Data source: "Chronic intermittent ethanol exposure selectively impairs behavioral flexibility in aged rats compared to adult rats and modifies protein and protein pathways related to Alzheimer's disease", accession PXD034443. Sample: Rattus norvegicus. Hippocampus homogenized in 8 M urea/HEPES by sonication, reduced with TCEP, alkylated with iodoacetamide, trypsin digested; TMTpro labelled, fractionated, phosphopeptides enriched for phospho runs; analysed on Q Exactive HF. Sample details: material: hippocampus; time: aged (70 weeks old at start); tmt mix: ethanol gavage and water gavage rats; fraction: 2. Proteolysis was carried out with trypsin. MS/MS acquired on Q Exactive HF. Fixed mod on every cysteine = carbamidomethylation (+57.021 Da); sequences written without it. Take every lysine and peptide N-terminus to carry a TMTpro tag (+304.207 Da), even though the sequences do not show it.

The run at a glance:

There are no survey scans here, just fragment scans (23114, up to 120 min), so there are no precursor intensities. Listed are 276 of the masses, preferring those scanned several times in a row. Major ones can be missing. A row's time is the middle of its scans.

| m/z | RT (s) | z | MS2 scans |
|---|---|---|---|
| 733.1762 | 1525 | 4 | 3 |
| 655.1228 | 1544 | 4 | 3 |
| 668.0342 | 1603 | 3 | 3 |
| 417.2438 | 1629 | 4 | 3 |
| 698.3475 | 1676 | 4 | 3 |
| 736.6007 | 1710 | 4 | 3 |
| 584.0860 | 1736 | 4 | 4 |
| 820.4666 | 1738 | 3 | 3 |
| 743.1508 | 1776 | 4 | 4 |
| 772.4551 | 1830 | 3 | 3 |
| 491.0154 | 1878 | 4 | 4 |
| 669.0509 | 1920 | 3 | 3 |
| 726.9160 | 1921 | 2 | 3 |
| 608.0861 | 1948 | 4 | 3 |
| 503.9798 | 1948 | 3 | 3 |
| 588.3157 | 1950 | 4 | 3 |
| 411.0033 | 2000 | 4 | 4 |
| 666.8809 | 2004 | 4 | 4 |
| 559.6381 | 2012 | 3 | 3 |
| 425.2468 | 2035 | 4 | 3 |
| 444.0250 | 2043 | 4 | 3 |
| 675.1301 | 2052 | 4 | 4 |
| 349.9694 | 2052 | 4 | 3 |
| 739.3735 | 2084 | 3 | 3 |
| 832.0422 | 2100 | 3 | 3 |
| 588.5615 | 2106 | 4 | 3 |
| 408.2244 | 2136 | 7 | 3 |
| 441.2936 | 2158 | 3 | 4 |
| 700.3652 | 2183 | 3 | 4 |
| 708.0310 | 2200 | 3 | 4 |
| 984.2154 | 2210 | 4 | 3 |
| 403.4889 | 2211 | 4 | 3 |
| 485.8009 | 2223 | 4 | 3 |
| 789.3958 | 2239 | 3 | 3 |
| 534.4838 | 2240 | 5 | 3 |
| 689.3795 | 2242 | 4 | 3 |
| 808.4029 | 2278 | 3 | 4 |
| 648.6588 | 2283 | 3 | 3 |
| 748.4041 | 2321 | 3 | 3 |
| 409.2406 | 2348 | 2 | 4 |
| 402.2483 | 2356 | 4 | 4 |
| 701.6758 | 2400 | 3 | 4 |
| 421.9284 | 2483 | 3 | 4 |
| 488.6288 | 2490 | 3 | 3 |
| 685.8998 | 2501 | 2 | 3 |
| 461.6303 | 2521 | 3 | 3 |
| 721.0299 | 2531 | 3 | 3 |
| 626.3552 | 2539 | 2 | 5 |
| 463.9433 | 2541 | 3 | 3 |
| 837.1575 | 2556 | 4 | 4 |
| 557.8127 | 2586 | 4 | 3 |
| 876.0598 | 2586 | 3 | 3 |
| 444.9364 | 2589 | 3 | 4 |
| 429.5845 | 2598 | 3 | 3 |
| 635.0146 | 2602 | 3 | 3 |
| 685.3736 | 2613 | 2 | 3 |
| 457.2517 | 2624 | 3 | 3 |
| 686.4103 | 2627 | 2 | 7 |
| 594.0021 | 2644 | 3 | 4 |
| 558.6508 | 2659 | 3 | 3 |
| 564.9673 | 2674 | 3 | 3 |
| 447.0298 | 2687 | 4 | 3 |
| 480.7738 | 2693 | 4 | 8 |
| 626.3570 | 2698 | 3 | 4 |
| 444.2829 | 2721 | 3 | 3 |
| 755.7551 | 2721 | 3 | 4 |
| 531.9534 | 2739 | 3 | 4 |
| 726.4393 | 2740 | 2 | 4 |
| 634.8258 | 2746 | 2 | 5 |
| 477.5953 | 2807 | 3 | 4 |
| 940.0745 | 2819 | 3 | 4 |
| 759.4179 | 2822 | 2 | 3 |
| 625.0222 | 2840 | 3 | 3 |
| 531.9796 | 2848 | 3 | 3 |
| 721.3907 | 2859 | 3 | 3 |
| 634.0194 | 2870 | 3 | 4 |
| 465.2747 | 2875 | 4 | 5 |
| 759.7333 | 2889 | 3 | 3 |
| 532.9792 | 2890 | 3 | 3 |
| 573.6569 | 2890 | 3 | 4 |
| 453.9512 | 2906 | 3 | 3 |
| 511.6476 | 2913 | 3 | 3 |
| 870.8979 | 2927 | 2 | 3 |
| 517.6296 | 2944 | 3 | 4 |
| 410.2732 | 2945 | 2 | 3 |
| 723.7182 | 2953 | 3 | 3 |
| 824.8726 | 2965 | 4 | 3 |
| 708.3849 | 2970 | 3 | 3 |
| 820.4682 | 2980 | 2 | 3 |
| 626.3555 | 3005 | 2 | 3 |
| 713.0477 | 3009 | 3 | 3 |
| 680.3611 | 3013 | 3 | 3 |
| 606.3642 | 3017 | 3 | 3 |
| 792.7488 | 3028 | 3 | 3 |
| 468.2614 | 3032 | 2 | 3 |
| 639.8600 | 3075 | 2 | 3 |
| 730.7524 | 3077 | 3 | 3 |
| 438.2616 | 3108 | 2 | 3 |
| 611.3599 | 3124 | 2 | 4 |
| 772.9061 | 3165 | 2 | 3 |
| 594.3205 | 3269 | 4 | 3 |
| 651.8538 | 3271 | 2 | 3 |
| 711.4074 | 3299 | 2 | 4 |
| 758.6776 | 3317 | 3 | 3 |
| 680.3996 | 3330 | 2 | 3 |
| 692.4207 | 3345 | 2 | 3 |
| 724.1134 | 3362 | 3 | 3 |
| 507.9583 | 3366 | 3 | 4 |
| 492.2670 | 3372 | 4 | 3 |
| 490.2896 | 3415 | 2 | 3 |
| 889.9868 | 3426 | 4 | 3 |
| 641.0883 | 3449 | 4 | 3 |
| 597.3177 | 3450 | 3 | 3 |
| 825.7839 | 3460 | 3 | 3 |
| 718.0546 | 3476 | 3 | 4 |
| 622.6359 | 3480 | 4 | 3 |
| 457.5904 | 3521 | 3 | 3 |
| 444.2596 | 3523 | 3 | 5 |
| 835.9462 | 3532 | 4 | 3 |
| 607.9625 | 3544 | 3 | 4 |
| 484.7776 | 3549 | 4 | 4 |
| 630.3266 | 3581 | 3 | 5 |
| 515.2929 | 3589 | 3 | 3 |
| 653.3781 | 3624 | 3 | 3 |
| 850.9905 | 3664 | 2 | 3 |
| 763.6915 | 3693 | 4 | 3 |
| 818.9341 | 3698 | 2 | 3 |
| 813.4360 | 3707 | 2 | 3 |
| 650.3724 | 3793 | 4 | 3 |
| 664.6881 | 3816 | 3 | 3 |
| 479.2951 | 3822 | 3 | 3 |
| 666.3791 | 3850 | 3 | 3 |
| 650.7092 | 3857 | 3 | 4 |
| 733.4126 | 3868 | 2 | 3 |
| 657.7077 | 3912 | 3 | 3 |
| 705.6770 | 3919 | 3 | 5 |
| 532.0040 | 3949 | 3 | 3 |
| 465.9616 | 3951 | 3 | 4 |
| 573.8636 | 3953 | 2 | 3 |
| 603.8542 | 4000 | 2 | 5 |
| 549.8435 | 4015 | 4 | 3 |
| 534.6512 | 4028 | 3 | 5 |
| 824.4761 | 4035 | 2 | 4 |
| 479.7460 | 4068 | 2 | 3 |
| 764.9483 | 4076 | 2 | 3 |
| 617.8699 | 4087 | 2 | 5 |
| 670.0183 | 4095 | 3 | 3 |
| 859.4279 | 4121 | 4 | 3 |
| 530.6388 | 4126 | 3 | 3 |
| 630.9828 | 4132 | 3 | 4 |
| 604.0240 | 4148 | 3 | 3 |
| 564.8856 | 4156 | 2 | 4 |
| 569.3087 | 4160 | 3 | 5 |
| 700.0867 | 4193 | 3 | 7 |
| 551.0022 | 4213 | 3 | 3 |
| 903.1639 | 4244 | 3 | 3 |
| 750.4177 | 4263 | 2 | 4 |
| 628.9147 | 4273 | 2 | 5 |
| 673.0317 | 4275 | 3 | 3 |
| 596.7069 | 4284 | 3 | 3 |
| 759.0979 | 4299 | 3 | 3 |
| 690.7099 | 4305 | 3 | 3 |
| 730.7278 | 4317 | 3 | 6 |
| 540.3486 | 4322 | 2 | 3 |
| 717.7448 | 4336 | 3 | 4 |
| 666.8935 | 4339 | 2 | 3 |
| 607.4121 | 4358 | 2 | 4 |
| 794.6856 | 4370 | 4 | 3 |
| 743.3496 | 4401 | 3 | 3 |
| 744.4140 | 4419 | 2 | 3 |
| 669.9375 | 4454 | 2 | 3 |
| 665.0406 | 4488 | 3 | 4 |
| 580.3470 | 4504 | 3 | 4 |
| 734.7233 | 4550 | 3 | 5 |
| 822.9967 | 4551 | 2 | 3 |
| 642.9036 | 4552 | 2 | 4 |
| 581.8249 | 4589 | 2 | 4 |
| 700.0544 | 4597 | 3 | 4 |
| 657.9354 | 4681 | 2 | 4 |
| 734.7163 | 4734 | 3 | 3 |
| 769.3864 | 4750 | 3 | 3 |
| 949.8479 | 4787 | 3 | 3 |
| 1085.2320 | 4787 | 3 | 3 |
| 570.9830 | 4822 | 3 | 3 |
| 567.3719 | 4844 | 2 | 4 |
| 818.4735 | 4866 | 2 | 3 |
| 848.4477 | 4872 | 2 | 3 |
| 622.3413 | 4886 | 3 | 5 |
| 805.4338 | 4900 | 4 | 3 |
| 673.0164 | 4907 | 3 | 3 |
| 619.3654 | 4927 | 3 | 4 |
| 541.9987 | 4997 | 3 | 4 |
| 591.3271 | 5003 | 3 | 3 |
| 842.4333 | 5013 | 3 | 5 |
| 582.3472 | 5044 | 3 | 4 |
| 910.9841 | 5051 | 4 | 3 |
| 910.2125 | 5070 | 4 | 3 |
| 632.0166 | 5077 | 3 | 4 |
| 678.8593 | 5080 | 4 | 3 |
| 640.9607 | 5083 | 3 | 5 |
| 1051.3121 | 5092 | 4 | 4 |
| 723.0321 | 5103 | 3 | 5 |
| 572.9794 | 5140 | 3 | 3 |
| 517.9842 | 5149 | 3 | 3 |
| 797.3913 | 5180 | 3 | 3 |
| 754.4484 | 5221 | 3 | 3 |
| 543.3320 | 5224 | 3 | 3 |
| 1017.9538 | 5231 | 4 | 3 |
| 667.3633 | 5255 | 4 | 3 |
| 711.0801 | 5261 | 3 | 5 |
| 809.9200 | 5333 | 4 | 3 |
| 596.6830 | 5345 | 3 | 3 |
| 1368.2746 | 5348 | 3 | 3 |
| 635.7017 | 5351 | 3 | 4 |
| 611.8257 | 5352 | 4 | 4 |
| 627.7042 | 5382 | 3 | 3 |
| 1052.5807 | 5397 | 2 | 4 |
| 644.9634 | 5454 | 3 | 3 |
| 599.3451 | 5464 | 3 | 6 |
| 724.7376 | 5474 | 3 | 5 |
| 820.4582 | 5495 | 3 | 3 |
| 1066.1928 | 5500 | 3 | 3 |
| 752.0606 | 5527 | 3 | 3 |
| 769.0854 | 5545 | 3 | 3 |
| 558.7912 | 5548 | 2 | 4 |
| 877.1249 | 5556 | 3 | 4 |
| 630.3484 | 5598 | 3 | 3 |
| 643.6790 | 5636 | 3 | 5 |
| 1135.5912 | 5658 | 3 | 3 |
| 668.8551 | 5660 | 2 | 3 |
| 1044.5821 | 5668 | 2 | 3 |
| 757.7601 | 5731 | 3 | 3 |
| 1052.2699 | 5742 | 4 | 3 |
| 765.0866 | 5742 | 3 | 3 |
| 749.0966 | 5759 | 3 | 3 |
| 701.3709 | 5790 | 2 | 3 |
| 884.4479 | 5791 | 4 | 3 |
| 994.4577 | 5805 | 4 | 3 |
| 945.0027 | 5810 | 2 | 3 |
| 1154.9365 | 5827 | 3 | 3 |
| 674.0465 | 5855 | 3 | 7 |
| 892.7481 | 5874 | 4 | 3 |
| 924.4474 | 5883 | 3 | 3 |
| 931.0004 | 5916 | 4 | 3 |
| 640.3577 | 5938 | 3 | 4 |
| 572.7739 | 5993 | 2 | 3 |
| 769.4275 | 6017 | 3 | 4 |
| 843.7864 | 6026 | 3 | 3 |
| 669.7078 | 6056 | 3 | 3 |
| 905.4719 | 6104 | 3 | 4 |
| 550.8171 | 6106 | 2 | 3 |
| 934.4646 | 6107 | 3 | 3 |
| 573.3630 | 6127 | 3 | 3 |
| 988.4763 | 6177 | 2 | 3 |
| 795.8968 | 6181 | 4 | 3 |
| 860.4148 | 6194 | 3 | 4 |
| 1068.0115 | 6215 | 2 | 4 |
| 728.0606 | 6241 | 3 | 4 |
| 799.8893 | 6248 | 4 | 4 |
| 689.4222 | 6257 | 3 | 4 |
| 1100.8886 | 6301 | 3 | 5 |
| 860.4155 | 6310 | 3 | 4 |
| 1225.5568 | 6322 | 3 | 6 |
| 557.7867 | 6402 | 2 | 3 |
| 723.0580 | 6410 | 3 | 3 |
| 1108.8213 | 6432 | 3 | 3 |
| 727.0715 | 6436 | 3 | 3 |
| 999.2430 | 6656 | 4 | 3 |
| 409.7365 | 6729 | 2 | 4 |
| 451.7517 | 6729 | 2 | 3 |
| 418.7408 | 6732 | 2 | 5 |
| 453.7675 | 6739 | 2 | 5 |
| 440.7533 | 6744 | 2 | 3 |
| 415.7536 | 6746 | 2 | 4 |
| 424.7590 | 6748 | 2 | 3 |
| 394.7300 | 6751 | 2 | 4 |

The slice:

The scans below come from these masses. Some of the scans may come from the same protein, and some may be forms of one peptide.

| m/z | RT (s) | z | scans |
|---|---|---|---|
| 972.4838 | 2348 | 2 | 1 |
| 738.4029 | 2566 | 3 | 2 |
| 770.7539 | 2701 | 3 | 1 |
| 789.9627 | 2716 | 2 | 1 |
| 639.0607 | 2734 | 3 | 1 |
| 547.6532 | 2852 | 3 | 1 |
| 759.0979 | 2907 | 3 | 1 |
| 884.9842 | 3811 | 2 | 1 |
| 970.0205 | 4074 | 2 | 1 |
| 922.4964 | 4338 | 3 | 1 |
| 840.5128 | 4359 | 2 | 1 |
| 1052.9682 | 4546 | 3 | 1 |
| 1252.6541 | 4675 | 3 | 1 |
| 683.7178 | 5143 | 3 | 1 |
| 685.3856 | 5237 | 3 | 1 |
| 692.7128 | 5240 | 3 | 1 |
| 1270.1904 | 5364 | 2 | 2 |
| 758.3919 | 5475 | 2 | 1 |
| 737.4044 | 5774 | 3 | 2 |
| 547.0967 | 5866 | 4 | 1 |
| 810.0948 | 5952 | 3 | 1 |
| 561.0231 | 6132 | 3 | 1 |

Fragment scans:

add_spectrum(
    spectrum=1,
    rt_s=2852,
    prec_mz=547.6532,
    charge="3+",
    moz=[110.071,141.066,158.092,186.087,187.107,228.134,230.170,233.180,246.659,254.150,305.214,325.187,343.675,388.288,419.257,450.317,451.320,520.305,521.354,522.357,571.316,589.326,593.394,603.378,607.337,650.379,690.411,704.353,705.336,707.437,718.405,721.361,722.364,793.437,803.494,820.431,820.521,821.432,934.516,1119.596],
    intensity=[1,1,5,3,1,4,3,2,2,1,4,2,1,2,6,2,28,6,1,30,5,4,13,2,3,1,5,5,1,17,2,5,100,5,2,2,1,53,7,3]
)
First choice: NTSDVINAAK (confidence 0.99)
From: Catenin alpha-2 (Ctnna2, A0ABK0LFY4)
Peak annotations:
158.09 → internal NA-CO
186.09 → internal NA
228.13 → internal IN
305.21 → cleaved tag
419.26 → b1
451.32 → y1
520.31 → b2
522.36 → y2
589.33 → b3-H2O
593.39 → y3
607.34 → b3
690.41 → y4-NH3
704.35 → b4-H2O
705.34 → b4-NH3
707.44 → y4
722.36 → b4
793.44 → a5
803.49 → y5-NH3
820.52 → y5
821.43 → b5
934.52 → b6
1119.60 → b8

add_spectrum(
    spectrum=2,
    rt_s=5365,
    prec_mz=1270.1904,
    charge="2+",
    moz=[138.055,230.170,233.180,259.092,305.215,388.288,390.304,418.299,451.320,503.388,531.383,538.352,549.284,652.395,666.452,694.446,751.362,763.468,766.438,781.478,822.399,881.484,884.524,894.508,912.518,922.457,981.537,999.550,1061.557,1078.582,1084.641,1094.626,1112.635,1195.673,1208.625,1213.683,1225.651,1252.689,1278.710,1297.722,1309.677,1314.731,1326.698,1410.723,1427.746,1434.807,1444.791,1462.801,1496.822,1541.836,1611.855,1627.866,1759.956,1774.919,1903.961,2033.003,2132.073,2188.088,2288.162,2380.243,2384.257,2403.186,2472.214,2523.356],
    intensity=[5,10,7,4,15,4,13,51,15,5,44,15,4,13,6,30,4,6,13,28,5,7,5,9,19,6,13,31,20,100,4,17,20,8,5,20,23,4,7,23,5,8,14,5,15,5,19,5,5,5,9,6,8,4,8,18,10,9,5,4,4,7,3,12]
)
First choice: LIYSMSLTTFPTNNNSK (confidence 0.99)
From: NADH-ubiquinone oxidoreductase chain 2 (ND2, Q5UAJ8)
Peak annotations:
305.22 → cleaved tag
390.30 → a1
418.30 → b1
451.32 → y1
503.39 → a2
531.38 → b2
538.35 → y2
652.40 → y3
666.45 → a3
694.45 → b3
763.47 → b4-H2O
766.44 → y4
781.48 → b4
884.52 → a5
894.51 → b5-H2O
912.52 → b5
981.54 → y6
999.55 → b6
1078.58 → y7
1084.64 → a7
1094.63 → b7-H2O
1112.64 → b7
1195.67 → b8-H2O
1208.63 → y8-NH3
1213.68 → b8
1225.65 → y8
1309.68 → y9-NH3
1314.73 → b9
1326.70 → y9
1410.72 → y10-NH3
1427.75 → y10
1627.87 → y12

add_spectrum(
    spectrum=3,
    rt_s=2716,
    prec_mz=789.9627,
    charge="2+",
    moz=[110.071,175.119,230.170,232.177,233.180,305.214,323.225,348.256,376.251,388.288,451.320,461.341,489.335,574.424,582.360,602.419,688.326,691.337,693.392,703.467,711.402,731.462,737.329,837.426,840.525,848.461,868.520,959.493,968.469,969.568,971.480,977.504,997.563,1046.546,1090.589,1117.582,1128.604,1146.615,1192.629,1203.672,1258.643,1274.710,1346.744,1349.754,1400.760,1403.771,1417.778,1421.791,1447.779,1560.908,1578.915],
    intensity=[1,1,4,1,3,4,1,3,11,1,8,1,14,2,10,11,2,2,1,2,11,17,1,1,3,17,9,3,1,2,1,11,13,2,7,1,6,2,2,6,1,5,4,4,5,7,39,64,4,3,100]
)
First choice: ALIEHEMK (confidence 0.99)
From: Acyl-protein thioesterase 2 (Lypla2, Q9QYL8)
Peak annotations:
110.07 → Imm-H
305.21 → cleaved tag
348.26 → a1
376.25 → b1
451.32 → y1
461.34 → a2
489.34 → b2
574.42 → a3
582.36 → y2
602.42 → b3
693.39 → y3-H2O
703.47 → a4
711.40 → y3
731.46 → b4
840.53 → a5
848.46 → y4
868.52 → b5
959.49 → y5-H2O
969.57 → a6
977.50 → y5
997.56 → b6
1090.59 → y6
1128.60 → b7
1203.67 → y7
1578.92 → p

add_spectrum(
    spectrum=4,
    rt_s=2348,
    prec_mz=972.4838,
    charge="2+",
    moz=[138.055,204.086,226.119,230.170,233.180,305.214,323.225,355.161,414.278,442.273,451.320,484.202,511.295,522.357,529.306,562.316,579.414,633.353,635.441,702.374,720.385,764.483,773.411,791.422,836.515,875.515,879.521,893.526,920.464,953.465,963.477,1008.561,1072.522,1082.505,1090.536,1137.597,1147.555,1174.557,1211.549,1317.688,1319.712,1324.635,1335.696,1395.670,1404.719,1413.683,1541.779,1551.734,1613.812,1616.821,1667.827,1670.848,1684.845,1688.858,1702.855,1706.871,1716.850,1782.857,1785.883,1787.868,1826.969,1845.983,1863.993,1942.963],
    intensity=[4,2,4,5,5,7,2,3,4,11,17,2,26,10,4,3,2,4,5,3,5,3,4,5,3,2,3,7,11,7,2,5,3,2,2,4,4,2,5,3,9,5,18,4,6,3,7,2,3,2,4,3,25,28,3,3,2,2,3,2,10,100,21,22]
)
First choice: HS[Phospho]PTEDEEIAK (confidence 0.95)
From: Microtubule-associated protein 1B (Map1b, P15205)
Peak annotations:
305.21 → cleaved tag
414.28 → a1
442.27 → b1
451.32 → y1
511.30 → b2-H3PO4
522.36 → y2
635.44 → y3
764.48 → y4
875.52 → y5-H2O
893.53 → y5
953.47 → b6-H3PO4
963.48 → p-H2O++
1008.56 → y6
1082.51 → b7-H3PO4
1137.60 → y7
1211.55 → b8-H3PO4
1317.69 → y9-H2O
1324.64 → b9-H3PO4
1335.70 → y9
1395.67 → b10-H3PO4
1404.72 → y10-H3PO4

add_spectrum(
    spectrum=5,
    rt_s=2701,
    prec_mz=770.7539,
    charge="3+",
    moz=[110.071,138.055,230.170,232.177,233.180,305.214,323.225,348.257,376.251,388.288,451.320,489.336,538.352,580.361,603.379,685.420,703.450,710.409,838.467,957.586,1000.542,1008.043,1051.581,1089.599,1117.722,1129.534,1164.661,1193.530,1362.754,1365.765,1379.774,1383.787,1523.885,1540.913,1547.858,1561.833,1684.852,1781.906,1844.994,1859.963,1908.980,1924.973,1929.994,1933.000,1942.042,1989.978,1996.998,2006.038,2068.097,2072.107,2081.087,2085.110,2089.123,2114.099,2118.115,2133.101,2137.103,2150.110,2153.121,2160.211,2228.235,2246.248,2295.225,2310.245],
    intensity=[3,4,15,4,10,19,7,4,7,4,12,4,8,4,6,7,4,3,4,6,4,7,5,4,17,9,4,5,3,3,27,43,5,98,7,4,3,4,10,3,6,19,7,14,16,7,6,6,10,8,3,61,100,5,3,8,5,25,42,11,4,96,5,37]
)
First choice: PPSSM[Oxidation]EEDKFSK (confidence 0.75)
From: Microtubule-associated protein 1B (Map1b, P15205), if the peptide is right
Peak annotations:
305.21 → cleaved tag
451.32 → y1
538.35 → y2
685.42 → y3
1117.72 → y4
1129.53 → b8-CH4SO
1193.53 → b8
1561.83 → b9-CH4SO
1844.99 → y11-CH4SO
1908.98 → y11
2310.25 → p

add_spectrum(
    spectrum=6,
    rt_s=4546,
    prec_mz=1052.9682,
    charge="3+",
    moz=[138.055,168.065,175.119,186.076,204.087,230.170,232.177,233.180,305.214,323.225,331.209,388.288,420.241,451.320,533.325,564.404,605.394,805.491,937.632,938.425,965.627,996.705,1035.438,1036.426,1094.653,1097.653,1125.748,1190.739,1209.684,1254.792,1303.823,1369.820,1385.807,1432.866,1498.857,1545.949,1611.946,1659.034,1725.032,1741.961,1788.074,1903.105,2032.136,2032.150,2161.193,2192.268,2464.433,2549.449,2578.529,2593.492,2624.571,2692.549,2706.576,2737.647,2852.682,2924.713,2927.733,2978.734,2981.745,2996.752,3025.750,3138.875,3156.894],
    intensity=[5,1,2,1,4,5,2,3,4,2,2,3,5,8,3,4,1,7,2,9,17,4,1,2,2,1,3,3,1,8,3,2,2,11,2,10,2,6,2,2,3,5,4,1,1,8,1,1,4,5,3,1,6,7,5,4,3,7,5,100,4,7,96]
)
First choice: DIKPQLELIEDEEKLK (confidence 0.99)
From: Microtubule-associated protein 1B (Map1b, P15205)
Peak annotations:
305.21 → cleaved tag
420.24 → b1
451.32 → y1
533.33 → b2
564.40 → y2
937.63 → a3
965.63 → b3
996.71 → y3
1125.75 → y4
1190.74 → b5
1254.79 → y5
1303.82 → b6
1369.82 → y6
1432.87 → b7
1498.86 → y7
1545.95 → b8
1611.95 → y8
1659.03 → b9
1725.03 → y9
1788.07 → b10
1903.11 → b11
2032.15 → b12
2161.19 → b13
2192.27 → y13
2593.49 → b14
2624.57 → y14
2706.58 → b15
2737.65 → y15
3156.89 → p

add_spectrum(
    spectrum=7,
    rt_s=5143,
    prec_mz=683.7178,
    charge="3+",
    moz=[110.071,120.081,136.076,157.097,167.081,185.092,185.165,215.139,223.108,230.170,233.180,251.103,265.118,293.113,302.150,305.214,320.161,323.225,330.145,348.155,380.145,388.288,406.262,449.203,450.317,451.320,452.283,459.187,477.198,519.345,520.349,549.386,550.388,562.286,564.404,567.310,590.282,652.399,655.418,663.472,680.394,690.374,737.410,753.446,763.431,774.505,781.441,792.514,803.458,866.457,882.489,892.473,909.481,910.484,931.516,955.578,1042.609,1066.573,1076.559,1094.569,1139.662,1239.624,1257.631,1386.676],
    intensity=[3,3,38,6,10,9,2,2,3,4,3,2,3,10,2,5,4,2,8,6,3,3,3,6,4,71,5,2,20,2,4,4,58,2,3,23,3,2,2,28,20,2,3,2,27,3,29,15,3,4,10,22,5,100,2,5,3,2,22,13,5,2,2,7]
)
First choice: FDLTEPSYELVK (confidence 0.99)
From: Teneurin transmembrane protein 3 (Tenm3, A0ABK0M886)
Peak annotations:
120.08 → Imm-F
136.08 → Imm-Y
157.10 → internal PS-CO
167.08 → internal PS-H2O
185.09 → internal PS
215.14 → internal LT
223.11 → internal SY-CO
251.10 → internal SY
265.12 → internal YE-CO
293.11 → internal YE
305.21 → cleaved tag
330.15 → internal PSY-H2O
348.16 → internal PSY
380.15 → internal SYE
451.32 → y1
452.28 → b1
477.20 → internal EPSY
550.39 → y2
567.31 → b2
590.28 → internal PSYEL
652.40 → a3
663.47 → y3
680.39 → b3
753.45 → a4
763.43 → b4-H2O
774.51 → y4-H2O
781.44 → b4
792.51 → y4
882.49 → a5
892.47 → b5-H2O
910.48 → b5
955.58 → y5
1042.61 → y6
1066.57 → a7
1076.56 → b7-H2O
1094.57 → b7
1139.66 → y7
1239.62 → b8-H2O
1257.63 → b8
1386.68 → b9

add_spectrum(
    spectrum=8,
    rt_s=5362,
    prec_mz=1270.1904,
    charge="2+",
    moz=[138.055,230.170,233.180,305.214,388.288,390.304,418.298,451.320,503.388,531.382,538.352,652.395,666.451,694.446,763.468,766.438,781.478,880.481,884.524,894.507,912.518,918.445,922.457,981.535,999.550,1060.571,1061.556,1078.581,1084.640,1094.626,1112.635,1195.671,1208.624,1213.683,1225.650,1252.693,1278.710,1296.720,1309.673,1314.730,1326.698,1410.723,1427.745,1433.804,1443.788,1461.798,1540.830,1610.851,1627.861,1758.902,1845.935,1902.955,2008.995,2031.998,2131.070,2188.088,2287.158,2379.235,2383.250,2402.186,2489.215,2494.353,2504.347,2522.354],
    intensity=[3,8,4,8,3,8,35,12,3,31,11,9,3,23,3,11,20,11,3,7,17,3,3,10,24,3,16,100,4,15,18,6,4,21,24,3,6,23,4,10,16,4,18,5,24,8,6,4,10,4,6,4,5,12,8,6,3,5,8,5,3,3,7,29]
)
Same precursor as scan 2 and at about the same time. Shared peaks include scan 2's y3, y4, y6, y7, y8, y9, y10 and y12.
First choice: LIYSMSLTTFPTNNNSK (confidence 0.99)
From: NADH-ubiquinone oxidoreductase chain 2 (ND2, Q5UAJ8)
Peak annotations:
305.21 → cleaved tag
390.30 → a1
418.30 → b1
451.32 → y1
503.39 → a2
531.38 → b2
538.35 → y2
652.40 → y3
666.45 → a3
694.45 → b3
763.47 → b4-H2O
766.44 → y4
781.48 → b4
880.48 → y5
884.52 → a5
894.51 → b5-H2O
912.52 → b5
981.54 → y6
999.55 → b6
1060.57 → y7-H2O
1078.58 → y7
1084.64 → a7
1094.63 → b7-H2O
1112.64 → b7
1195.67 → b8-H2O
1208.62 → y8-NH3
1213.68 → b8
1225.65 → y8
1296.72 → b9-H2O
1309.67 → y9-NH3
1314.73 → b9
1326.70 → y9
1410.72 → y10-NH3
1427.75 → y10
1433.80 → a10
1443.79 → b10-H2O
1461.80 → b10
1540.83 → y11
1627.86 → y12
1758.90 → y13
1845.94 → y14
2009.00 → y15

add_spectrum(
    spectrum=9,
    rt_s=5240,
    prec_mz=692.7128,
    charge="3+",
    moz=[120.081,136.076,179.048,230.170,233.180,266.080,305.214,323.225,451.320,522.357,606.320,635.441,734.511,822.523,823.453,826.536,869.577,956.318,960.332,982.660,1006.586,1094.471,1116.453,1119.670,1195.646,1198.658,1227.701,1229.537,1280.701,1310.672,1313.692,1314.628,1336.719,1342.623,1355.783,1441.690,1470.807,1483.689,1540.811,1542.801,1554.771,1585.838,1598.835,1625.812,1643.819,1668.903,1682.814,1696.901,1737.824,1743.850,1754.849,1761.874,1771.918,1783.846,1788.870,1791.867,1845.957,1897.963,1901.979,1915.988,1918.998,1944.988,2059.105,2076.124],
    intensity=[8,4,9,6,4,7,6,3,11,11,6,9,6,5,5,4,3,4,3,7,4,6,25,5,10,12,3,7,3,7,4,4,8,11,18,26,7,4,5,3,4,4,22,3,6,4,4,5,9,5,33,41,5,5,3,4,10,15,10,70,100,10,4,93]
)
First choice: WDDSGNDIIVLAK, carrying a sodium ion in place of a proton (+21.982 Da) at an undetermined site (confidence 0.90)
From: Catenin alpha-2 (Ctnna2, A0ABK0LFY4)
Peak annotations:
305.21 → cleaved tag
451.32 → y1
522.36 → y2
606.32 → b2
635.44 → y3
734.51 → y4
1116.45 → b7
1229.54 → b8
1314.63 → a9
1342.62 → b9
1355.78 → y10
1441.69 → b10
1470.81 → y11
1554.77 → b11
1585.84 → y12
1625.81 → b12
2076.12 → p

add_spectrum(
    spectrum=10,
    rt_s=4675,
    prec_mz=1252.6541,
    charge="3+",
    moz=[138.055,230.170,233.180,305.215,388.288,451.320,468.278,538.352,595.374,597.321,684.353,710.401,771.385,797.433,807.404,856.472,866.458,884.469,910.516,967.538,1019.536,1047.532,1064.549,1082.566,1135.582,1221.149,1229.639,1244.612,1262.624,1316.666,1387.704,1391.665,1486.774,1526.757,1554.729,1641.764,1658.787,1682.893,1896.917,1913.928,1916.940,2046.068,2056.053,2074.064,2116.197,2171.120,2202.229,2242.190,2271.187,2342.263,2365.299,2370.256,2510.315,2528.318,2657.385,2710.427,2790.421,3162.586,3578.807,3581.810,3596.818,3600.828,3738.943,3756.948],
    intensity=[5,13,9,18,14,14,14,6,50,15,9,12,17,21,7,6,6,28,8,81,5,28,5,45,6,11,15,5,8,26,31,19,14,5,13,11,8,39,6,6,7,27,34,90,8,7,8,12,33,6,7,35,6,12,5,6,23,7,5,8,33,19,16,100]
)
First choice: YESSLYSQEYSKPVVASFN[Deamidated]GLSDGSK (confidence 0.99)
From: Microtubule-associated protein 1B (Map1b, P15205)
Peak annotations:
305.22 → cleaved tag
451.32 → y1
468.28 → b1
538.35 → y2
595.37 → y3
597.32 → b2
684.35 → b3
710.40 → y4
771.39 → b4
797.43 → y5
856.47 → a5
866.46 → b5-H2O
884.47 → b5
910.52 → y6
967.54 → y7
1019.54 → a6
1047.53 → b6
1064.55 → y8-H2O
1082.57 → y8
1229.64 → y9
1244.61 → b8-H2O
1262.62 → b8
1316.67 → y10
1387.70 → y11
1391.67 → b9
1486.77 → y12
1554.73 → b10
1641.76 → b11
1682.89 → y14
2046.07 → a12
2056.05 → b12-H2O
2074.06 → b12
2171.12 → b13
2202.23 → y16
2365.30 → y17
2510.32 → b17-NH3
2657.39 → b18-NH3

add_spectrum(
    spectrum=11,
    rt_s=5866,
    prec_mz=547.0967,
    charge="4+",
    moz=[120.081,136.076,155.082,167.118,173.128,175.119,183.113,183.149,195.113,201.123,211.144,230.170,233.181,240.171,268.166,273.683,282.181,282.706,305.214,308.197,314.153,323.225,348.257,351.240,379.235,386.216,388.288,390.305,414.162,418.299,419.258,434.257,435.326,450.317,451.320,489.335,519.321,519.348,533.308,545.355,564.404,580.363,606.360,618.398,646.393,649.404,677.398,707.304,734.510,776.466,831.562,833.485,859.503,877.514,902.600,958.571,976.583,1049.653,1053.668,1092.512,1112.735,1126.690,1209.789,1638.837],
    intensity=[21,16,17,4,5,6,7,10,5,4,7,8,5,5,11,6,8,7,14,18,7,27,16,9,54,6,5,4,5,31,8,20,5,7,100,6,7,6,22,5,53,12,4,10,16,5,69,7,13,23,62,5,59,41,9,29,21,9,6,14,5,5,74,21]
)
First choice: LQMVTVPPIAPGILK (confidence 0.99)
From: DOP1 leucine zipper like protein B (Dop1b, A0ABK0LFK5)
Peak annotations:
155.08 → internal PG
167.12 → internal PP-CO
173.13 → internal VT-CO
183.11 → internal VT-H2O
183.15 → internal PI-CO
195.11 → internal PP
201.12 → internal VT
211.14 → internal PI
268.17 → internal PGI
282.18 → internal PIA
282.71 → y2++
305.21 → cleaved tag
308.20 → internal PPI
379.24 → internal PPIA
390.31 → a1
418.30 → b1
451.32 → y1
533.31 → internal PPIAPG
564.40 → y2
649.40 → a3
677.40 → b3
734.51 → y4
776.47 → b4
831.56 → y5
859.50 → b5-H2O
877.51 → b5
902.60 → y6
958.57 → b6-H2O
976.58 → b6
1112.74 → y8
1209.79 → y9

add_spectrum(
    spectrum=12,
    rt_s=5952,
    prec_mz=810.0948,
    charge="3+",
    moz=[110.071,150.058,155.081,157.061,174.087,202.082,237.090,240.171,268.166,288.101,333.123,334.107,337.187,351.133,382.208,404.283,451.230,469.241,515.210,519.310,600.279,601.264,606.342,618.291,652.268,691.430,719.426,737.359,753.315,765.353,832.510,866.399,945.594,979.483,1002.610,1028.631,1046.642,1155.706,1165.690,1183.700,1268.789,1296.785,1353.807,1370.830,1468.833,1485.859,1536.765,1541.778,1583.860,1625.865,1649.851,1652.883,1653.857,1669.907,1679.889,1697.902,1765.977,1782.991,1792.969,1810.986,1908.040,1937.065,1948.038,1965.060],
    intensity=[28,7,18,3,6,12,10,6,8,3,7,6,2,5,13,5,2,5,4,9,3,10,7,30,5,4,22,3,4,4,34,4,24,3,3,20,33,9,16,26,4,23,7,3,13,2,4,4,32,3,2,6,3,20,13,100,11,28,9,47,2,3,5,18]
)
First choice: VDSILLTHIGDDNLPGINSM (confidence 0.99)
From: Microtubule-associated protein 1B (Map1b, P15205)
Peak annotations:
110.07 → Imm-H
150.06 → y1
155.08 → internal PG
174.09 → internal NS-CO
202.08 → internal NS
237.09 → y2
268.17 → internal LPG
333.12 → y3-H2O
334.11 → y3-NH3
351.13 → y3
382.21 → internal NLPG
404.28 → b1
469.24 → internal PGINS
519.31 → b2
600.28 → y6-H2O
601.26 → y6-NH3
606.34 → b3
618.29 → y6
691.43 → a4
719.43 → b4
832.51 → b5
945.59 → b6
1028.63 → b7-H2O
1046.64 → b7
1155.71 → a8
1165.69 → b8-H2O
1183.70 → b8
1268.79 → a9
1296.79 → b9
1353.81 → b10
1468.83 → b11
1583.86 → b12
1669.91 → a13
1679.89 → b13-H2O
1697.90 → b13
1782.99 → a14
1792.97 → b14-H2O
1810.99 → b14
1908.04 → b15
1937.07 → a16
1948.04 → b16-NH3
1965.06 → b16

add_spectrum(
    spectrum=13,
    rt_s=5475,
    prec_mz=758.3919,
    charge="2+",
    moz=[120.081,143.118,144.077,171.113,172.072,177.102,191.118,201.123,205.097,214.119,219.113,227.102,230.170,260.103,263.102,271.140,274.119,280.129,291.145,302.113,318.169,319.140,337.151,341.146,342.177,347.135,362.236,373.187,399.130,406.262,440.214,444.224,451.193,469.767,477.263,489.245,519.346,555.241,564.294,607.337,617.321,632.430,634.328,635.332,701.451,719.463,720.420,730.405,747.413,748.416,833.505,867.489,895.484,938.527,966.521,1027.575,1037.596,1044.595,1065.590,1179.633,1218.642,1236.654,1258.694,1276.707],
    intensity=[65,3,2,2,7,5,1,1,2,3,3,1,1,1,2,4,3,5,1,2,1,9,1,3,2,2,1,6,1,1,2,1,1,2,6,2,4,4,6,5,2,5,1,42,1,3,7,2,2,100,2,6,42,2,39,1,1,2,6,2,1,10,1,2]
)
First choice: GDSALFAVNGFN (confidence 0.99)
From: Microtubule-associated protein 1B (Map1b, P15205) (or a close relative)
Peak annotations:
120.08 → Imm-F
143.12 → internal AV-CO
144.08 → internal NG-CO
171.11 → internal AV
172.07 → internal NG
177.10 → internal GF-CO
191.12 → internal FA-CO
205.10 → internal GF
214.12 → internal VN
219.11 → internal FA
263.10 → y2-NH3
271.14 → internal VNG
280.13 → y2
319.14 → y3-H2O
337.15 → y3
342.18 → internal AVNG
362.24 → b1
451.19 → y4
477.26 → b2
564.29 → b3
607.34 → a4
617.32 → b4-H2O
635.33 → b4
720.42 → a5
730.41 → b5-H2O
748.42 → b5
867.49 → a6
895.48 → b6
938.53 → a7
966.52 → b7
1037.60 → a8
1065.59 → b8
1179.63 → b9
1218.64 → b10-H2O
1236.65 → b10

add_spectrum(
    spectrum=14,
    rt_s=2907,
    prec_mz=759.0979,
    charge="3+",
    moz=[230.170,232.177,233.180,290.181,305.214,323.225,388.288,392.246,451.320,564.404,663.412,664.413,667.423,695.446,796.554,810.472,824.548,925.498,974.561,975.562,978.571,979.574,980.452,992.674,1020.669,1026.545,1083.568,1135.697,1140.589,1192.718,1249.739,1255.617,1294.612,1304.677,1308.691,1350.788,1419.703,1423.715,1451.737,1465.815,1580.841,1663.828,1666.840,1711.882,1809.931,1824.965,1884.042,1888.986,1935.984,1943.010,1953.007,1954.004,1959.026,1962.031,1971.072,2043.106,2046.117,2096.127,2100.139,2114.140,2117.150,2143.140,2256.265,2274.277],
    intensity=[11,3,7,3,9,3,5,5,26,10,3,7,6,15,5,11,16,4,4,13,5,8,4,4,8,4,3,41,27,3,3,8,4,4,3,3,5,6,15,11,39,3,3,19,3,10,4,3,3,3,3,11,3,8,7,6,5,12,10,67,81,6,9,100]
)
First choice: SKPVDGGTDDMIK (confidence 0.99)
From: GRIP and coiled-coil domain-containing protein 2 (Gcc2, D3ZZL9)
Peak annotations:
305.21 → cleaved tag
392.25 → b1
451.32 → y1
564.40 → y2
695.45 → y3
796.55 → a2
810.47 → y4
824.55 → b2
925.50 → y5
992.67 → a4
1020.67 → b4
1026.55 → y6
1083.57 → y7
1135.70 → b5
1140.59 → y8
1192.72 → b6
1249.74 → b7
1255.62 → y9
1350.79 → b8
1451.74 → y11
1465.82 → b9
1580.84 → b10
1711.88 → b11
1824.97 → b12
1884.04 → y12

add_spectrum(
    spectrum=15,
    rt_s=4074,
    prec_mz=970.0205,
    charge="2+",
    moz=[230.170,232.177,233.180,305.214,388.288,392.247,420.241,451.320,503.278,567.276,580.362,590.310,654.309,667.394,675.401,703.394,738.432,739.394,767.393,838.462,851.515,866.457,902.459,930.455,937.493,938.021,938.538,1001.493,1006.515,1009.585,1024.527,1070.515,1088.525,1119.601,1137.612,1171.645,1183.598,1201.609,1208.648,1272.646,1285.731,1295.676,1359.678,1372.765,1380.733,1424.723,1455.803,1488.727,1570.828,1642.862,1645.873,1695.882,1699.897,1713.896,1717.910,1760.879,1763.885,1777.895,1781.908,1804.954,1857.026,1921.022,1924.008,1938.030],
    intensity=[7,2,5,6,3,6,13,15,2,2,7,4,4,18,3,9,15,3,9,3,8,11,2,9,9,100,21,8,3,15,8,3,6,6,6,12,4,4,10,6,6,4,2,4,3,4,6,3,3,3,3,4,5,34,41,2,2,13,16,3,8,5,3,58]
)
First choice: DM[Oxidation]SLYASLASEK (confidence 0.99)
From: Microtubule-associated protein 1B (Map1b, P15205)
Peak annotations:
305.21 → cleaved tag
392.25 → a1
420.24 → b1
451.32 → y1
503.28 → b2-CH4SO
567.28 → b2
580.36 → y2
590.31 → b3-CH4SO
654.31 → b3
667.39 → y3
703.39 → b4-CH4SO
738.43 → y4
739.39 → a4
767.39 → b4
851.52 → y5
866.46 → b5-CH4SO
902.46 → a5
930.46 → b5
937.49 → b6-CH4SO
938.02 → p-CH4SO++
1001.49 → b6
1009.59 → y7
1024.53 → b7-CH4SO
1070.52 → b7-H2O
1088.53 → b7
1137.61 → b8-CH4SO
1183.60 → b8-H2O
1201.61 → b8
1208.65 → b9-CH4SO
1272.65 → b9
1285.73 → y9
1295.68 → b10-CH4SO
1359.68 → b10
1372.77 → y10
1424.72 → b11-CH4SO
1455.80 → y11-CH4SO
1488.73 → b11

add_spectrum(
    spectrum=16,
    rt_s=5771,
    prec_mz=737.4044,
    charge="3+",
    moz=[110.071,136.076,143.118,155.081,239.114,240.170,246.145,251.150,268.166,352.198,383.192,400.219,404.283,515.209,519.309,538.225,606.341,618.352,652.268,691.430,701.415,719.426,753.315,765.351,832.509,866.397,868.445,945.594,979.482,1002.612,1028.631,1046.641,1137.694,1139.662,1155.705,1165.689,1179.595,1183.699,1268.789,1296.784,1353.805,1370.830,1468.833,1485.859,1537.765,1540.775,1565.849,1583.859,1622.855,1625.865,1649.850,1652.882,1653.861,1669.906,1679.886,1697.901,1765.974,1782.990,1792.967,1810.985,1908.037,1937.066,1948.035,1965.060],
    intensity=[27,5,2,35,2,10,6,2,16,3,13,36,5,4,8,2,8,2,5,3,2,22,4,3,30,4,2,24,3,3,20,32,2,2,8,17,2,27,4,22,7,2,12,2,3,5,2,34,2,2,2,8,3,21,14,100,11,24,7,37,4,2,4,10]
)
Compared with scan 12, this peptide measures about 218.07 Da lighter. Shared peaks include scan 12's b9, b10, b11, b12, b13, b14, b15 and b16. Moved by the same mass: that scan's y6 to 400.22 (y4 here).
First choice: VDSILLTHIGDDNLPGIN (confidence 0.99)
From: Microtubule-associated protein 1B (Map1b, P15205)
Peak annotations:
110.07 → Imm-H
155.08 → internal PG
239.11 → internal TH
246.15 → y2
251.15 → internal HI
268.17 → internal LPG
352.20 → internal LTH
383.19 → y4-NH3
400.22 → y4
404.28 → b1
519.31 → b2
606.34 → b3
691.43 → a4
701.42 → b4-H2O
719.43 → b4
832.51 → b5
945.59 → b6
1028.63 → b7-H2O
1046.64 → b7
1155.71 → a8
1165.69 → b8-H2O
1183.70 → b8
1268.79 → a9
1296.78 → b9
1353.81 → b10
1468.83 → b11
1565.85 → b12-H2O
1583.86 → b12
1669.91 → a13
1679.89 → b13-H2O
1697.90 → b13
1782.99 → a14
1792.97 → b14-H2O
1810.99 → b14
1908.04 → b15
1937.07 → a16
1948.04 → b16-NH3
1965.06 → b16

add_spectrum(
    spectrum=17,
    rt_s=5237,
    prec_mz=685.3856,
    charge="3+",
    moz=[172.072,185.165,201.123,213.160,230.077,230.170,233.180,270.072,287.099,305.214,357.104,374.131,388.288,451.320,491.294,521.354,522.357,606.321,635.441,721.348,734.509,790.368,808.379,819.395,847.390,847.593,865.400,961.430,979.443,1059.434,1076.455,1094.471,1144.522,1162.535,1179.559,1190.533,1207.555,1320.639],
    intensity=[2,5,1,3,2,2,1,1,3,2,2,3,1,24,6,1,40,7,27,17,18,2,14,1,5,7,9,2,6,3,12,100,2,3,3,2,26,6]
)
Relative to scan 9, the neutral mass is about 21.98 Da lighter. Recurring here: that scan's b2, y1, y2, y3 and y4. Moved by the same mass: scan 9's b7 to 1094.47, b8 to 1207.56, b9 to 1320.64.
First choice: WDDSGNDIIVLAK (confidence 0.99)
From: Catenin alpha-2 (Ctnna2, A0ABK0LFY4)
Peak annotations:
172.07 → internal GN
185.17 → internal IV-CO
213.16 → internal IV
230.08 → internal ND
287.10 → internal GND
305.21 → cleaved tag
374.13 → internal DSGN
451.32 → y1
491.29 → b1
522.36 → y2
606.32 → b2
635.44 → y3
721.35 → b3
734.51 → y4
790.37 → b4-H2O
808.38 → b4
847.39 → b5-H2O
847.59 → y5
865.40 → b5
961.43 → b6-H2O
979.44 → b6
1076.46 → b7-H2O
1094.47 → b7
1179.56 → a8
1190.53 → b8-NH3
1207.56 → b8
1320.64 → b9

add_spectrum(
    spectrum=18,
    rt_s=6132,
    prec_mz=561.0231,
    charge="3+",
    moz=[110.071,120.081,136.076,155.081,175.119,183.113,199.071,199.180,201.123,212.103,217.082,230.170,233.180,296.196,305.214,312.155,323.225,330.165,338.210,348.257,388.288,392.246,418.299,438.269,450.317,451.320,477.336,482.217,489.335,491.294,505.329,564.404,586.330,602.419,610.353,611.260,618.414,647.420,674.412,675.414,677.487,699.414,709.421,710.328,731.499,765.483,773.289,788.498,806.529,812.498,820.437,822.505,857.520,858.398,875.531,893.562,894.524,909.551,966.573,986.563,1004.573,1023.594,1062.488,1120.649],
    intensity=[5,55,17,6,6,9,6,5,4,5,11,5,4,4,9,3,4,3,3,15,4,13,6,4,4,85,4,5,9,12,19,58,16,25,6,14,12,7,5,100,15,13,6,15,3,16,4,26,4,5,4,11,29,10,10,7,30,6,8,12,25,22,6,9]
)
First choice: WAIISELLK (confidence 0.99)
From: NADH-ubiquinone oxidoreductase chain 2 (ND2, Q5UAJ8)
Peak annotations:
183.11 → internal IS-H2O
199.07 → internal SE-H2O
201.12 → internal IS
217.08 → internal SE
305.21 → cleaved tag
312.16 → internal ISE-H2O
330.17 → internal ISE
451.32 → y1
491.29 → b1
564.40 → y2
647.42 → a3
675.41 → b3
677.49 → y3
788.50 → b4
806.53 → y4
857.52 → b5-H2O
875.53 → b5
893.56 → y5
986.56 → b6-H2O
1004.57 → b6

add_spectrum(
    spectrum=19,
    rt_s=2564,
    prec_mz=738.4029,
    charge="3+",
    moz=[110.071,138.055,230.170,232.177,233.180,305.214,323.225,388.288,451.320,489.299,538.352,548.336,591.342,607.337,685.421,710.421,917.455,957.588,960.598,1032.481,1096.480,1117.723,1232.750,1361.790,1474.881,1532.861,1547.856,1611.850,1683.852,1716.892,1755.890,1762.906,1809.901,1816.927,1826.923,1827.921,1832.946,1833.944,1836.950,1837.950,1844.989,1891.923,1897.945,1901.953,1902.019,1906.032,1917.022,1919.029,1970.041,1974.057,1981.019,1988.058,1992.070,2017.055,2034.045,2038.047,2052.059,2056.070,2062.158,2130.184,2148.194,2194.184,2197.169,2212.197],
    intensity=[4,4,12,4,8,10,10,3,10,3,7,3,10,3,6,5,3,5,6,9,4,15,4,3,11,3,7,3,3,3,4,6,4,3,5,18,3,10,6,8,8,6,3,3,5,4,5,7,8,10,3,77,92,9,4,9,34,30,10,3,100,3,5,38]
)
First choice: PSSM[Oxidation]EEDKFSK (confidence 0.90)
From: Microtubule-associated protein 1B (Map1b, P15205)
Peak annotations:
305.21 → cleaved tag
451.32 → y1
489.30 → b2
538.35 → y2
548.34 → a3
685.42 → y3
917.46 → b6-CH4SO
1032.48 → b7-CH4SO
1096.48 → b7
1117.72 → y4
1232.75 → y5
1361.79 → y6
1611.85 → b9-CH4SO

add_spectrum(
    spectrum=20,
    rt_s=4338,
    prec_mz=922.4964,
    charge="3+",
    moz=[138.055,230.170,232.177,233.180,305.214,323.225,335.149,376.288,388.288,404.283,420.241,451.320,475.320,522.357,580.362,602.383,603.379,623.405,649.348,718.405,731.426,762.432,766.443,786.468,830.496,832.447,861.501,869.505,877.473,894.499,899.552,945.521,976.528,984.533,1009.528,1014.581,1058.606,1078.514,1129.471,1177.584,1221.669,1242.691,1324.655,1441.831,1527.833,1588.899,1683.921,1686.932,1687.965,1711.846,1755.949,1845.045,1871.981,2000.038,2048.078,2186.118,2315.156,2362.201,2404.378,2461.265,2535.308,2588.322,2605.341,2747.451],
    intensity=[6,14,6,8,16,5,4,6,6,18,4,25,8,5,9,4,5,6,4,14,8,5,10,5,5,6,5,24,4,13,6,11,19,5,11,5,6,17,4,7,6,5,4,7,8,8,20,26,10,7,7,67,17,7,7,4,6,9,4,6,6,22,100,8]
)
First choice: VAQDNMDVFKDQWEK (confidence 0.99)
From: Catenin alpha-2 (Ctnna2, A0ABK0LFY4)
Peak annotations:
305.21 → cleaved tag
376.29 → a1
404.28 → b1
451.32 → y1
475.32 → b2
580.36 → y2
603.38 → b3
718.41 → b4
766.44 → y3
832.45 → b5
877.47 → y4-NH3
894.50 → y4
1009.53 → y5
1078.51 → b7
1177.58 → b8
1324.66 → b9
1441.83 → y6
1588.90 → y7
1687.97 → y8
1871.98 → b11
2000.04 → b12
2048.08 → y11
2186.12 → b13
2315.16 → b14
2362.20 → y14

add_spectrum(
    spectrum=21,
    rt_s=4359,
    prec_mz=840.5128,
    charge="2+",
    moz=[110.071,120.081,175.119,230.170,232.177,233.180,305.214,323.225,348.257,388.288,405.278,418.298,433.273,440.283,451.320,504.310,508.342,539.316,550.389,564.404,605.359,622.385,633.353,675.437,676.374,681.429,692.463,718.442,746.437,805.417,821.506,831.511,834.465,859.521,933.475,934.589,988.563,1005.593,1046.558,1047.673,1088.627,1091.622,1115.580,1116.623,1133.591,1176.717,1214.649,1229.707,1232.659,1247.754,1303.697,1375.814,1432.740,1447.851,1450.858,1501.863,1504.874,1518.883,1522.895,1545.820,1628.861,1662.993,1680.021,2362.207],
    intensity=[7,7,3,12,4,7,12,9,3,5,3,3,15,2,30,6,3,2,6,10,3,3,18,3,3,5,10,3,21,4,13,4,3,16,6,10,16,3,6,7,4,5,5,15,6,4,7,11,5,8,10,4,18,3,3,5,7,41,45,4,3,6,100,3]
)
First choice: QAELLEQLK (confidence 0.99)
From: GRIP and coiled-coil domain-containing protein 2 (Gcc2, D3ZZL9)
Peak annotations:
305.21 → cleaved tag
405.28 → a1
433.27 → b1
451.32 → y1
504.31 → b2
564.40 → y2
605.36 → a3
633.35 → b3
675.44 → y3-NH3
692.46 → y3
718.44 → a4
746.44 → b4
821.51 → y4
831.51 → p-H2O++
859.52 → b5
934.59 → y5
988.56 → b6
1047.67 → y6
1088.63 → a7
1116.62 → b7
1176.72 → y7
1229.71 → b8
1247.75 → y8
1680.02 → p

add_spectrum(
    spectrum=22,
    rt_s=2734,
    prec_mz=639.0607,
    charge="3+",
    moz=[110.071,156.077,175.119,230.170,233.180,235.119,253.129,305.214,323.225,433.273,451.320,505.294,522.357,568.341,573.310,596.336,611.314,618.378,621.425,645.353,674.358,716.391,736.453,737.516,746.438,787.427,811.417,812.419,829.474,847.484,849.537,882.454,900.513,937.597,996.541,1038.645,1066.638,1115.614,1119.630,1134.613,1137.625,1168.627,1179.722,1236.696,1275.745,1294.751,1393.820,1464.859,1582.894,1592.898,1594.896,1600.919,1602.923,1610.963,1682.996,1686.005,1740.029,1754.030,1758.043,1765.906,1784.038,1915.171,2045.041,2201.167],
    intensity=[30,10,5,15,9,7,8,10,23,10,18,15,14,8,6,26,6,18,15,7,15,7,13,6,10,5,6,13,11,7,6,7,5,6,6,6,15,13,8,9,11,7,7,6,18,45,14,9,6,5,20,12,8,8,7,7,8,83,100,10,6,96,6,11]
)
First choice: KAEEIDVAK (confidence 0.99)
From: Microtubule-associated protein 1B (Map1b, P15205)
Peak annotations:
305.21 → cleaved tag
451.32 → y1
522.36 → y2
621.43 → y3
736.45 → y4
737.52 → b1
849.54 → y5
937.60 → b3
1038.65 → a4
1066.64 → b4
1179.72 → b5
1294.75 → b6
1393.82 → b7
1464.86 → b8
1915.17 → p

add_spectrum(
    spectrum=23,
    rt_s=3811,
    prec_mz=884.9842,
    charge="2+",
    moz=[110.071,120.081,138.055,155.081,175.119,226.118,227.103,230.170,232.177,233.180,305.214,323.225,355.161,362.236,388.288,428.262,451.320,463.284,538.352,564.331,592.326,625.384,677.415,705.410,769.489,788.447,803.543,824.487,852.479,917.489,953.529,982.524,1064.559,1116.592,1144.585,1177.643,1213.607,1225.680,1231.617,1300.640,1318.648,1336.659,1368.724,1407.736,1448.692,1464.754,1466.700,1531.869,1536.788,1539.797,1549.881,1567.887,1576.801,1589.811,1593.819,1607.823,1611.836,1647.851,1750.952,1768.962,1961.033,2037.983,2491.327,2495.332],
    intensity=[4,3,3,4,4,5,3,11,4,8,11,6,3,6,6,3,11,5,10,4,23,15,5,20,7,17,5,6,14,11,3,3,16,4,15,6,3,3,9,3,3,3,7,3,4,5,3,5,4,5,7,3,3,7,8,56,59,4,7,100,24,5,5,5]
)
First choice: GTEIFEYSSK (confidence 0.99)
From: Teneurin transmembrane protein 3 (Tenm3, A0ABK0M886)
Peak annotations:
120.08 → Imm-F
305.21 → cleaved tag
362.24 → b1
451.32 → y1
463.28 → b2
538.35 → y2
564.33 → a3
592.33 → b3
625.38 → y3
677.42 → a4
705.41 → b4
788.45 → y4
824.49 → a5
852.48 → b5
917.49 → y5
1064.56 → y6
1116.59 → a7
1144.59 → b7
1177.64 → y7
1213.61 → b8-H2O
1231.62 → b8
1300.64 → b9-H2O
1318.65 → b9
1407.74 → y9
1768.96 → p

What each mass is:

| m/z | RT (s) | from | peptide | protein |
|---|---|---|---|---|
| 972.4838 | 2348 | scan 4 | HS[Phospho]PTEDEEIAK | Map1b |
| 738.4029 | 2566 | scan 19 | PSSM[Oxidation]EEDKFSK | Map1b |
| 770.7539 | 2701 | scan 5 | PPSSM[Oxidation]EEDKFSK (uncertain) | Map1b, if the peptide is right |
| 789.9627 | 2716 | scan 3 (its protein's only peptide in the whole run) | ALIEHEMK | Lypla2 (rests on one peptide) |
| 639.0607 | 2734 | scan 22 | KAEEIDVAK | Map1b |
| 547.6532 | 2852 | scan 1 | NTSDVINAAK | Ctnna2 |
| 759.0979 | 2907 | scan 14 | SKPVDGGTDDMIK | Gcc2 |
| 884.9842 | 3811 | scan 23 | GTEIFEYSSK | Tenm3 |
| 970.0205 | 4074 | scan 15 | DM[Oxidation]SLYASLASEK | Map1b |
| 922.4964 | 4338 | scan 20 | VAQDNMDVFKDQWEK | Ctnna2 |
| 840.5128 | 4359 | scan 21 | QAELLEQLK | Gcc2 |
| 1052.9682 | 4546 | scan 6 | DIKPQLELIEDEEKLK | Map1b |
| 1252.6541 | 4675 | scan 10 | YESSLYSQEYSKPVVASFN[Deamidated]GLSDGSK | Map1b |
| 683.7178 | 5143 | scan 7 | FDLTEPSYELVK | Tenm3 |
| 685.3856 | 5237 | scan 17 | WDDSGNDIIVLAK | Ctnna2 |
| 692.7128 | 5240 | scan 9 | WDDSGNDIIVLAK with a sodium ion in place of a proton (+21.982 Da); the site is not settled | Ctnna2 |
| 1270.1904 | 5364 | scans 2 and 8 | LIYSMSLTTFPTNNNSK | ND2 |
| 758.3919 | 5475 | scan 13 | GDSALFAVNGFN | Map1b (or a close relative) |
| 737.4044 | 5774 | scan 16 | VDSILLTHIGDDNLPGIN | Map1b |
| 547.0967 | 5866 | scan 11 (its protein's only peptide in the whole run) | LQMVTVPPIAPGILK | Dop1b (rests on one peptide) |
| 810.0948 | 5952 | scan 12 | VDSILLTHIGDDNLPGINSM | Map1b |
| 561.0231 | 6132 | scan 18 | WAIISELLK | ND2 |

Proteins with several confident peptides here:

- Scans 1, 9, 17 and 20: 3 peptides of Catenin alpha-2 (Ctnna2, A0ABK0LFY4). These scans cover residues 490-504, 717-729 and 750-759 of its 966 residues.
- Scans 2, 8 and 18: 2 peptides of NADH-ubiquinone oxidoreductase chain 2 (ND2, Q5UAJ8). These scans cover residues 264-272 and 296-312 of its 345 residues.
- Scans 4, 6, 10, 12, 13, 15, 16, 19 and 22: 9 peptides of Microtubule-associated protein 1B (Map1b, P15205). These scans cover residues 270-281, 304-323, 837-861, 962-972, 1159-1184, 1203-1213 and 1751-1762 of its 2461 residues. 1 of the peptides could also come from a close relative. Scan 5 may belong here too.
- Scans 7 and 23: 2 peptides of Teneurin transmembrane protein 3 (Tenm3, A0ABK0M886). These scans cover residues 2222-2231 and 2450-2461 of its 2720 residues.
- Scans 14 and 21: 2 peptides of GRIP and coiled-coil domain-containing protein 2 (Gcc2, D3ZZL9). These scans cover residues 59-71 and 162-170 of its 1679 residues.